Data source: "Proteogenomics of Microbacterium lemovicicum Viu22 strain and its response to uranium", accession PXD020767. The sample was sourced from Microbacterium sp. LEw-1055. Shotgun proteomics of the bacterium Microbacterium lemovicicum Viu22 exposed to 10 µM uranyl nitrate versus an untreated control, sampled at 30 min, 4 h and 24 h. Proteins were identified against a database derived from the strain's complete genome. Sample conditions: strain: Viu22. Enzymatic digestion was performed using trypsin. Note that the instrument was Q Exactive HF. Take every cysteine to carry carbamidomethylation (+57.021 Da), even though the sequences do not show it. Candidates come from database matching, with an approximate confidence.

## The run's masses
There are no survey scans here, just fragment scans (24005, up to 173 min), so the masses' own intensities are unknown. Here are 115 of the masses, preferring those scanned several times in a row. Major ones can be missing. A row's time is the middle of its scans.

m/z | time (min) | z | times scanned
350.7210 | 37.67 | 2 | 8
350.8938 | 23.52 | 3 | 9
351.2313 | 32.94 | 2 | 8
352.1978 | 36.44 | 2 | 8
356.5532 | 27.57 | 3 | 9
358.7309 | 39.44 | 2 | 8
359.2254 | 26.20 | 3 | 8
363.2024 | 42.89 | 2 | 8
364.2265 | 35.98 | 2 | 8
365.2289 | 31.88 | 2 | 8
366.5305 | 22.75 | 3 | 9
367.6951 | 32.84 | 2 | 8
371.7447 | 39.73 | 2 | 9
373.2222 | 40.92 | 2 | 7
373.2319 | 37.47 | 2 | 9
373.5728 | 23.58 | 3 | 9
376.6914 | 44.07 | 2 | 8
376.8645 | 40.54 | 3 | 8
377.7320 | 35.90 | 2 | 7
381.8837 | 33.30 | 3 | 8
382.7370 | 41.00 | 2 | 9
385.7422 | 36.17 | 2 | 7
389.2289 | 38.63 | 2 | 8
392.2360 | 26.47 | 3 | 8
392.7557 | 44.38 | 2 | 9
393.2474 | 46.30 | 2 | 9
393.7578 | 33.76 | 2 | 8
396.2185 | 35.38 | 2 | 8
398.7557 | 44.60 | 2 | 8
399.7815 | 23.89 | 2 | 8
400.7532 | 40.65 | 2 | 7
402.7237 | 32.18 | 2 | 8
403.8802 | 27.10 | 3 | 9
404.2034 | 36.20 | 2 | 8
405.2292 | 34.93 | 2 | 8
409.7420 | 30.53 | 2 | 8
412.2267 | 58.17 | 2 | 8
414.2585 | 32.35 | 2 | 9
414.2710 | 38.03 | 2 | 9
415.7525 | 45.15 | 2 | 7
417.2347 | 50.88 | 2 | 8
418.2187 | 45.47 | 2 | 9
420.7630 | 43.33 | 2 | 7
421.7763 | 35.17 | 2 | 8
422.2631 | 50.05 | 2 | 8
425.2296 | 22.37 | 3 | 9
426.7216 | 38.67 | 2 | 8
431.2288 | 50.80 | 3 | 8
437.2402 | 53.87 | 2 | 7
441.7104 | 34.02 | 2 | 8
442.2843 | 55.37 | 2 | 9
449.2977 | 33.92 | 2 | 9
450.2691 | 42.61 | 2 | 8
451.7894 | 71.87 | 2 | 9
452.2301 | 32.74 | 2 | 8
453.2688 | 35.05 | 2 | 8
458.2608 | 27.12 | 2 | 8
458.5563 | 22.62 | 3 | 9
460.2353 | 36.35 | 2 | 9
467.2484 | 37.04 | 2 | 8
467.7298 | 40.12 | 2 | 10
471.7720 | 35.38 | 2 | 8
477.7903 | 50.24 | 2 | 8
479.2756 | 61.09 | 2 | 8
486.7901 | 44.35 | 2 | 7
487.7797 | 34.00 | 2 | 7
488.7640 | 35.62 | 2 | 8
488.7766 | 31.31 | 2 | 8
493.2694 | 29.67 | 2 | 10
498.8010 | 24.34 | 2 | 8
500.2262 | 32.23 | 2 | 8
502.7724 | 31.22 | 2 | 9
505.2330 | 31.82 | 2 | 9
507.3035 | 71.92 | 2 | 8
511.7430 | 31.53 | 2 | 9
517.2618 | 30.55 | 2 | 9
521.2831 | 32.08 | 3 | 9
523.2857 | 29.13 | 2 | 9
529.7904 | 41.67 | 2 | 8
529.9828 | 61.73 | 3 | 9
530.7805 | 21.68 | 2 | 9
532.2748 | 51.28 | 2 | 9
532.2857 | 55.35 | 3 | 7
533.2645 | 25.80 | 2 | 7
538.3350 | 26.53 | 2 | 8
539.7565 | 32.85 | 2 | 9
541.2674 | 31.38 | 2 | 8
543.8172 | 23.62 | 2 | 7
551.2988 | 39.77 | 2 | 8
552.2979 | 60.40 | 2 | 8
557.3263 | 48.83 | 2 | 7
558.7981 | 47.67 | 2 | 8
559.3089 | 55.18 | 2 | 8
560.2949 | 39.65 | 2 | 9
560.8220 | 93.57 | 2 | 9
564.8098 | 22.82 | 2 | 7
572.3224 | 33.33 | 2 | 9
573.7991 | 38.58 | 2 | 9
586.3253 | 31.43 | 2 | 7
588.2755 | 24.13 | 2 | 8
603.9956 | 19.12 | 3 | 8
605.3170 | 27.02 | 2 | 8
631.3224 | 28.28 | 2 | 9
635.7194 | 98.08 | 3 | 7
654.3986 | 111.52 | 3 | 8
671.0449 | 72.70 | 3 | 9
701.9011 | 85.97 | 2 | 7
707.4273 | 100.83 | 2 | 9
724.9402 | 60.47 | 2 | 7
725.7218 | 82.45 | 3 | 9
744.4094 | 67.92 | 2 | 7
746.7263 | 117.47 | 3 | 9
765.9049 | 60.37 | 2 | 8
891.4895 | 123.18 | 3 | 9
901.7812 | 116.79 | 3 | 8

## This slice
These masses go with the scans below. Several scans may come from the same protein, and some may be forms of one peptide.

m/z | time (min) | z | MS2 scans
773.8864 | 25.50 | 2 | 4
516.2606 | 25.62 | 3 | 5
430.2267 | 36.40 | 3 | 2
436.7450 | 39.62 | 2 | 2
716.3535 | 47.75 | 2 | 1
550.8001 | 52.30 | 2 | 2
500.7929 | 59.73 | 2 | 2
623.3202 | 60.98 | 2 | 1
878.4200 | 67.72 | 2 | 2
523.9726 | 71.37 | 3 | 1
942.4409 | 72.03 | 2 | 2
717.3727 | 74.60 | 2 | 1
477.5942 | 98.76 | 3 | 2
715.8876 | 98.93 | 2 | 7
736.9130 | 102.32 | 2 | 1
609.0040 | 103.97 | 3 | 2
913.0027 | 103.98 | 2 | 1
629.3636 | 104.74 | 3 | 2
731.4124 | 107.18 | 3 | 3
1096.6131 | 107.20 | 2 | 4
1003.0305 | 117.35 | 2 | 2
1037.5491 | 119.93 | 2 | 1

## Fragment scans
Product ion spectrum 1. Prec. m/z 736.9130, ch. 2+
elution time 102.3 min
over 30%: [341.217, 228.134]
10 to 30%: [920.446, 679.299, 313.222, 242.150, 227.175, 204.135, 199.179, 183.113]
Fragment ions: 204.135 y2 +GK; 679.299 y7; 920.446 y9 +LQ; 228.134 b3 +AGV; 341.217 b4 +L; 313.222 a4; 199.179 internal LL-CO; 227.175 internal LL; 242.150 internal LQ
Candidate: AGVLLVLQAMDSAGK, fairly high

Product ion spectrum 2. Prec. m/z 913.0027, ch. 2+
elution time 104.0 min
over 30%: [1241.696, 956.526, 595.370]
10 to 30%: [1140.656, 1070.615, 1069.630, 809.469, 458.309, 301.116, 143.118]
Fragment ions: 458.309 y4; 595.370 y5 +H; 809.469 y7 +VD; 956.526 y8 +F; 1069.630 y9 +I; 1140.656 y10 +A; 1241.696 y11 +T; 143.118 a2; 301.116 internal GDQ
Candidate: AVGDQLTAIFVDHGLLR, fairly high

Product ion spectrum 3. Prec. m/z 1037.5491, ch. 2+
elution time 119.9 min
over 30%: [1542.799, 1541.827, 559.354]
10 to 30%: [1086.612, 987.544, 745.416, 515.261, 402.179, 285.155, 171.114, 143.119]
Fragment ions: 559.354 y5; 745.416 y7 +AD; 987.544 y9 +EL; 1086.612 y10 +V; 1541.827 y15; 171.114 b2 +GL; 515.261 b6-H2O; 143.119 a2
Candidate: GLSFGAPTGAEVELADLIASR, fairly high

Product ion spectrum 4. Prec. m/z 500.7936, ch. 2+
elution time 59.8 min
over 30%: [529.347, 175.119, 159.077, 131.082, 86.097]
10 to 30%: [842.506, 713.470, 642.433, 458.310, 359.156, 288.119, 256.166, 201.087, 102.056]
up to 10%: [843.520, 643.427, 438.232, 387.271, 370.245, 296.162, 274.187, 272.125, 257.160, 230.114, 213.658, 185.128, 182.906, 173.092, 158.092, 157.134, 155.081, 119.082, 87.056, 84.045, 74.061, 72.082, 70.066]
Fragment ions: 175.119 y1 +R; 274.187 y2 +V; 387.271 y3 +L; 458.310 y4 +A; 529.347 y5 +A; 642.433 y6 +I; 713.470 y7 +A; 842.506 y8 +E; 159.077 b2 +SA; 288.119 b3 +E; 359.156 b4 +A; 158.092 y1-NH3; 257.160 y2-NH3; 370.245 y3-NH3; 131.082 a2; 157.134 internal AI-CO; 173.092 internal AE-CO; 185.128 internal AI; 201.087 internal AE; 256.166 internal AIA; 272.125 internal AEA; 72.082 V immonium; 84.045 E-H2O immonium; 86.097 L/I immonium; 102.056 E immonium
Candidate: SAEAIAALVR, high

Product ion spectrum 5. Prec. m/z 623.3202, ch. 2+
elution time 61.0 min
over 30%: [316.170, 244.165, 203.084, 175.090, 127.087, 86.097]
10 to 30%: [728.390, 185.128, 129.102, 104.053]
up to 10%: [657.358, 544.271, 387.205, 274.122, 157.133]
Fragment ions: 244.165 y2 +PK; 544.271 y5 +AND; 657.358 y6 +I; 728.390 y7 +A; 203.084 b2 +AM; 316.170 b3 +I; 387.205 b4 +A; 129.102 y1-H2O; 175.090 a2; 157.133 internal IA-CO; 185.128 internal IA; 274.122 internal AMA; 86.097 L/I immonium; 104.053 M immonium
Candidate: AMIAMAIANDPK, high

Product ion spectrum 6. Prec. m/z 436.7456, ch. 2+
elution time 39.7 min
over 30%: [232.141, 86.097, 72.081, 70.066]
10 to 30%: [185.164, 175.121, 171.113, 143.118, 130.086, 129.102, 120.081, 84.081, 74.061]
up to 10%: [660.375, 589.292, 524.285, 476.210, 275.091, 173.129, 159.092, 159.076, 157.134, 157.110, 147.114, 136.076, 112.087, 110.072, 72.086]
Fragment ions: 175.121 y1 +R; 232.141 y2 +G; 476.210 y4 +ED; 589.292 y5 +L; 171.113 b2 +VA; 157.110 y1-H2O; 143.118 a2; 72.081 V immonium; 86.097 L/I immonium; 112.087 R-NH3 immonium
Candidate: VALLEDGR, high

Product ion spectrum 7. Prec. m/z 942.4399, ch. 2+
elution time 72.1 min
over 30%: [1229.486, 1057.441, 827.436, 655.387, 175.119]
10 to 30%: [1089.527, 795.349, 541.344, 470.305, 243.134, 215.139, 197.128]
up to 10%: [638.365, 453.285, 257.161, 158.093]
Fragment ions: no ion series assigned
Candidate: no confident match

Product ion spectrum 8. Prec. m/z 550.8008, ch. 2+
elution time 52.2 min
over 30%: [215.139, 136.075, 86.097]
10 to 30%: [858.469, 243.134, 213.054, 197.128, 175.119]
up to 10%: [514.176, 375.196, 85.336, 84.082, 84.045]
Fragment ions: 175.119 y1 +R; 375.196 y3 +AE; 858.469 y7; 243.134 b2 +LE; 215.139 a2; 84.045 E-H2O immonium; 86.097 L/I immonium
Candidate: LEELQLAER, fairly high

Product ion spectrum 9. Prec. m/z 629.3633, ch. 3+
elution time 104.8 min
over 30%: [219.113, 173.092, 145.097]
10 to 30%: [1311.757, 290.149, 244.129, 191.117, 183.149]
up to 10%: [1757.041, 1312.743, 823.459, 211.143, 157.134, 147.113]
Fragment ions: 147.113 y1 +K; 1311.757 y11; 173.092 b2 +TA; 244.129 b3 +A; 145.097 a2; 183.149 internal LP-CO; 191.117 internal AF-CO; 211.143 internal LP; 219.113 internal AF; 290.149 internal AAF
Candidate: TAAFALPILDRLDLTQK, fairly high

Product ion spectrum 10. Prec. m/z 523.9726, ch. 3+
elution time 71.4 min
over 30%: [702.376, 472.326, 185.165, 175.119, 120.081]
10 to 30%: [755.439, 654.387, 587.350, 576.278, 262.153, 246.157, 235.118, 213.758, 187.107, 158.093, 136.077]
Fragment ions: 175.119 y1 +R; 246.157 y2 +A; 472.326 y4 +LL; 587.350 y5 +D; 702.376 y6 +D; 654.387 b6; 755.439 b7 +T; 158.093 y1-NH3; 185.165 a2
Candidate: VIVRGETIDDLLAR, high

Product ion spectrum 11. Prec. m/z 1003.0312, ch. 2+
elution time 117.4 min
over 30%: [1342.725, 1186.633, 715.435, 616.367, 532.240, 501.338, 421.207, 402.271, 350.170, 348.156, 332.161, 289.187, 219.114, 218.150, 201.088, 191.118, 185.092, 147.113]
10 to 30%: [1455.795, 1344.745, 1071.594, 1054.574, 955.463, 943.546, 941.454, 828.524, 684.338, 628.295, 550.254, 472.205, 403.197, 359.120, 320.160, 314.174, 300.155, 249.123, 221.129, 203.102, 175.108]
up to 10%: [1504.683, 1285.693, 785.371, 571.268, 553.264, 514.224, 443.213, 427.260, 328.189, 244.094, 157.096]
Fragment ions: 147.113 y1 +K; 218.150 y2 +A; 289.187 y3 +A; 402.271 y4 +L; 501.338 y5 +V; 616.367 y6 +D; 715.435 y7 +V; 828.524 y8 +I; 943.546 y9 +D; 1071.594 y10 +Q; 1186.633 y11 +D; 1285.693 y12 +V; 1342.725 y13 +G; 1455.795 y14 +L; 203.102 b2 +TT; 350.170 b3 +F; 421.207 b4 +A; 550.254 b5 +E; 1054.574 y10-NH3; 185.092 b2-H2O; 332.161 b3-H2O; 403.197 b4-H2O; 532.240 b5-H2O; 175.108 a2; 157.096 internal GV; 191.118 internal FA-CO; 201.088 internal AE; 219.114 internal FA; 221.129 internal TF-CO; 244.094 internal DQ; 249.123 internal TF; 300.155 internal ELG; 314.174 internal AEL; 320.160 internal TFA; 328.189 internal DIV; 348.156 internal FAE; 359.120 internal DQD; 443.213 internal DIVD; 472.205 internal DQDI
Candidate: TTFAELGVDQDIVDVLAAK, high

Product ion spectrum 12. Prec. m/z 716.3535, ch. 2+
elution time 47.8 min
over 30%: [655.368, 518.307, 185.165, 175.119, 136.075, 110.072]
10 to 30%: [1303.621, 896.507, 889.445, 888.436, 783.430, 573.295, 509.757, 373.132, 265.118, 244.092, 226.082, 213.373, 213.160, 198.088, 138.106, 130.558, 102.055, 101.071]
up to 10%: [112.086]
Fragment ions: 175.119 y1 +R; 518.307 y4 +PVF; 655.368 y5 +H; 783.430 y6 +Q; 896.507 y7 +L; 1303.621 y10 +DEY; 244.092 b2 +QD; 373.132 b3 +E; 226.082 b2-H2O; 101.071 a1; 102.055 E immonium; 110.072 H immonium; 112.086 R-NH3 immonium; 136.075 Y immonium
Candidate: QDEYLQHPVFR, high

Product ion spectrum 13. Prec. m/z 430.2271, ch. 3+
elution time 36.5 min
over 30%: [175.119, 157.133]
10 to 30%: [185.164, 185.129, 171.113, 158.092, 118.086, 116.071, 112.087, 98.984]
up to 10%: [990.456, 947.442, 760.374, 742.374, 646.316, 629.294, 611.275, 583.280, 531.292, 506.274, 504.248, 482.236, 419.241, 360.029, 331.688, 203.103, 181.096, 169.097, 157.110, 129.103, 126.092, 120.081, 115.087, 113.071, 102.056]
Fragment ions: 175.119 y1 +R; 419.241 y3 +PF; 506.274 y4 +S; 331.688 y5^2+ +R; 504.248 y8^2+ +TED; 185.129 b2 +AI; 157.110 y1-H2O; 158.092 y1-NH3; 760.374 y6-NH3; 990.456 y8-NH3; 157.133 a2; 102.056 E immonium; 112.087 R-NH3 immonium; 120.081 F immonium
Candidate: AIPTEDRSPFR, high

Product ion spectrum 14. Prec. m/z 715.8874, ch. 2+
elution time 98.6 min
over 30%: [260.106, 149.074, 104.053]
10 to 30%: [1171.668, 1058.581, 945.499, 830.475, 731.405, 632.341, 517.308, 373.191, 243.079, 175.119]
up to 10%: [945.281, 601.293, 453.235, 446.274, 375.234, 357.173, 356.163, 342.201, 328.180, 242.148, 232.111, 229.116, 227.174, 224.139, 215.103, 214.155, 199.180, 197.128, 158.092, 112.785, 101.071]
Fragment ions: 175.119 y1 +R; 375.234 y3 +SL; 446.274 y4 +A; 517.308 y5 +A; 632.341 y6 +D; 731.405 y7 +V; 830.475 y8 +V; 945.499 y9 +D; 1058.581 y10 +L; 1171.668 y11 +I; 260.106 b2 +MQ; 373.191 b3 +I; 158.092 y1-NH3; 243.079 b2-NH3; 356.163 b3-NH3; 232.111 a2; 199.180 internal IL-CO; 214.155 internal QI-CO; 215.103 internal DV; 227.174 internal IL; 229.116 internal LD; 242.148 internal QI; 342.201 internal ILD; 101.071 Q immonium; 104.053 M immonium
Candidate: MQILDVVDAASLR, high

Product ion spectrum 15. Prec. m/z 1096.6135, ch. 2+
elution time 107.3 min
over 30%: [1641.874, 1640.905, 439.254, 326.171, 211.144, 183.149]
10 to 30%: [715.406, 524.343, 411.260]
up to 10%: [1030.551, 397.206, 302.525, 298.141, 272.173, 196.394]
Fragment ions: 715.406 y7; 1030.551 y10 +TVD; 211.144 b2 +LP; 439.254 b4 +ID; 183.149 a2; 411.260 a4; 298.141 internal PAE; 326.171 internal PID; 397.206 internal DIPA
Candidate: LPIDIPAEVTITVDGQAVNVK, fairly high

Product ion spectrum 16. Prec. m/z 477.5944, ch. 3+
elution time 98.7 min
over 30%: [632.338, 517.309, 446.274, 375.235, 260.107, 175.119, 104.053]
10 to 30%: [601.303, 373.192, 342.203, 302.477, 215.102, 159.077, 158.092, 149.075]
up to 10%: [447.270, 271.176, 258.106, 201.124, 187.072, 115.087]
Same neutral mass as scan 14, at another charge and at about the same time. The peaks in common include scan 14's b2, b3, y1, y3, y4, y5 and y6.
Fragment ions: 175.119 y1 +R; 375.235 y3 +SL; 446.274 y4 +A; 517.309 y5 +A; 632.338 y6 +D; 260.107 b2 +MQ; 373.192 b3 +I; 601.303 b5 +LD; 158.092 y1-NH3; 271.176 y2-NH3; 159.077 internal AS; 187.072 internal DA; 201.124 internal SL; 215.102 internal DV; 342.203 internal ILD; 104.053 M immonium
Candidate: MQILDVVDAASLR, high

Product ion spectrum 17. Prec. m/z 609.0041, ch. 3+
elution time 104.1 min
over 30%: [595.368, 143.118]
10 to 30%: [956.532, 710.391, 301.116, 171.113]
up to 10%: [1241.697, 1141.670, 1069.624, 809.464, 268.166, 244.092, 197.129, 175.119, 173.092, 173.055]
The same neutral mass as scan 2, at another charge and at about the same time. Shared peaks include scan 2's y5, y7, y8, y9 and y11.
Fragment ions: 175.119 y1 +R; 595.368 y5; 710.391 y6 +D; 809.464 y7 +V; 956.532 y8 +F; 1069.624 y9 +I; 1241.697 y11 +TA; 171.113 b2 +AV; 143.118 a2; 173.055 internal GD; 173.092 internal TA; 244.092 internal DQ; 301.116 internal GDQ
Candidate: AVGDQLTAIFVDHGLLR, high

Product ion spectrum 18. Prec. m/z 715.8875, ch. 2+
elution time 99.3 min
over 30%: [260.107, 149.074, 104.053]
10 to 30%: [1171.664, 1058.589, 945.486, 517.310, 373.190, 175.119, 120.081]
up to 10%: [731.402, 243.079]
The same precursor as scan 14. Recurring here: that scan's b2, b3, y1, y5, y7, y9, y10 and y11.
Fragment ions: 175.119 y1 +R; 517.310 y5; 731.402 y7 +VD; 945.486 y9 +DV; 1058.589 y10 +L; 1171.664 y11 +I; 260.107 b2 +MQ; 373.190 b3 +I; 243.079 b2-NH3; 104.053 M immonium
Candidate: MQILDVVDAASLR, high

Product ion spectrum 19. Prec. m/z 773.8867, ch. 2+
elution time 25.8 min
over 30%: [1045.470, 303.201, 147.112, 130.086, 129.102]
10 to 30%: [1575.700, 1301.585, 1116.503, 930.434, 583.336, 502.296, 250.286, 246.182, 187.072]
Fragment ions: 147.112 y1 +K; 246.182 y2 +V; 303.201 y3 +G; 502.296 y5 +AQ; 583.336 b5; 930.434 b8 +SME; 1045.470 b9 +D; 1116.503 b10 +A; 1301.585 b12 +QG; 129.102 y1-H2O; 130.086 y1-NH3; 187.072 internal DA
Candidate: RGQIQSMEDAQGVK, high

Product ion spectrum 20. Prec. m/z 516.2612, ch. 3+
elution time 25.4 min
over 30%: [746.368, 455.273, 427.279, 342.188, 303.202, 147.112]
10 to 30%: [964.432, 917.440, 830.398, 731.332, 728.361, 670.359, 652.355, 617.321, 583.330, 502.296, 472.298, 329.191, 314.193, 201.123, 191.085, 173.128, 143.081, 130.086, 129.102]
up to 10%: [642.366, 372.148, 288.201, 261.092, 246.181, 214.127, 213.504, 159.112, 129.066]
Same neutral mass as scan 19, in a different charge state and at about the same time. Shared peaks include that scan's b5, y1, y2, y3 and y5.
Fragment ions: 147.112 y1 +K; 246.181 y2 +V; 303.202 y3 +G; 502.296 y5 +AQ; 617.321 y6 +D; 746.368 y7 +E; 964.432 y9 +SM; 214.127 b2 +RG; 342.188 b3 +Q; 455.273 b4 +I; 583.330 b5 +Q; 670.359 b6 +S; 129.102 y1-H2O; 130.086 y1-NH3; 728.361 y7-H2O; 652.355 b6-H2O; 314.193 a3; 427.279 a4; 642.366 a6; 261.092 internal ME; 372.148 internal DAQG
Candidate: RGQIQSMEDAQGVK, high

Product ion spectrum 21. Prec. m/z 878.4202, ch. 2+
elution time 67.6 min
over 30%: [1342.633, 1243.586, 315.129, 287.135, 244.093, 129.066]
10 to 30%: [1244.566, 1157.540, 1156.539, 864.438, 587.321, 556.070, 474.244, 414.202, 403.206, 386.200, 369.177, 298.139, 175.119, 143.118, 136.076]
Fragment ions: 175.119 y1 +R; 403.206 y4 +GNG; 474.244 y5 +A; 587.321 y6 +L; 864.438 y8 +YN; 1156.539 y10 +YE; 1243.586 y11 +S; 1342.633 y12 +V; 129.066 b2 +GA; 244.093 b3 +D; 315.129 b4 +A; 414.202 b5 +V; 287.135 a4; 136.076 Y immonium; 1157.540 y10 M+1
Candidate: GADAVVSYEYNLAGNGR, high

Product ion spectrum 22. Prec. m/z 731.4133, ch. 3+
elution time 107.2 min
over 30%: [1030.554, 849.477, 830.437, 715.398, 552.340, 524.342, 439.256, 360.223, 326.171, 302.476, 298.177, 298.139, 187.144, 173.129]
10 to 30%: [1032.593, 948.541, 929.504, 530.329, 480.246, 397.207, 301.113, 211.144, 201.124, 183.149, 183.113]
Same neutral mass as scan 15, at another charge and at about the same time. Shared peaks include scan 15's b2, b4 and y10.
Fragment ions: 360.223 y3 +NVK; 530.329 y5 +AV; 830.437 y8 +DGQ; 929.504 y9 +V; 1030.554 y10 +T; 211.144 b2 +LP; 439.256 b4 +ID; 552.340 b5 +I; 849.477 b8 +PAE; 948.541 b9 +V; 183.149 a2; 524.342 a5; 173.129 internal VT-CO; 183.113 internal VT-H2O; 201.124 internal VT; 298.139 internal PAE; 301.113 internal DGQ; 326.171 internal PID; 397.207 internal DIPA
Candidate: LPIDIPAEVTITVDGQAVNVK, high

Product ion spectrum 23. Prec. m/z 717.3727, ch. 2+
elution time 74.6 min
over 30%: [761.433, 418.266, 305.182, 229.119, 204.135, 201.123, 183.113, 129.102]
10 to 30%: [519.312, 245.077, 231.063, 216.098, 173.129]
Fragment ions: 204.135 y2 +GK; 305.182 y3 +T; 418.266 y4 +L; 519.312 y5 +T; 761.433 y7 +EL; 229.119 b2 +ID; 129.102 y1-H2O; 201.123 a2; 231.063 internal DD; 245.077 internal DE
Candidate: IDDETVELTLTGK, high

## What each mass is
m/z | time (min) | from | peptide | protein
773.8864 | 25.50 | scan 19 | RGQIQSMEDAQGVK | -
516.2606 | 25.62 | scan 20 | RGQIQSMEDAQGVK | -
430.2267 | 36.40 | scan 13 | AIPTEDRSPFR | -
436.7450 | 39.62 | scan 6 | VALLEDGR | -
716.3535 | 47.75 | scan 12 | QDEYLQHPVFR | -
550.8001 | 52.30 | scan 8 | LEELQLAER | -
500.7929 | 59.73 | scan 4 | SAEAIAALVR | -
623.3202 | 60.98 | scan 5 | AMIAMAIANDPK | -
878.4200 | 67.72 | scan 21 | GADAVVSYEYNLAGNGR | -
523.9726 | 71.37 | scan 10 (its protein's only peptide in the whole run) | VIVRGETIDDLLAR | lysA (rests on one peptide)
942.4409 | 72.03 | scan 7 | unknown | -
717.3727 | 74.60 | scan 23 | IDDETVELTLTGK | -
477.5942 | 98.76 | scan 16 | MQILDVVDAASLR | -
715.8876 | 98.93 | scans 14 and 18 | MQILDVVDAASLR | -
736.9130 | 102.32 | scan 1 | AGVLLVLQAMDSAGK | -
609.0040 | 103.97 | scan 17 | AVGDQLTAIFVDHGLLR | -
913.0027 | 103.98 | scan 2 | AVGDQLTAIFVDHGLLR | -
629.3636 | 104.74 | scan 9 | TAAFALPILDRLDLTQK | -
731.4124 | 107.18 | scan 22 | LPIDIPAEVTITVDGQAVNVK | -
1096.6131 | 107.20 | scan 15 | LPIDIPAEVTITVDGQAVNVK | -
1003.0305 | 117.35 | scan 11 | TTFAELGVDQDIVDVLAAK | -
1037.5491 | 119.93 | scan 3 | GLSFGAPTGAEVELADLIASR | -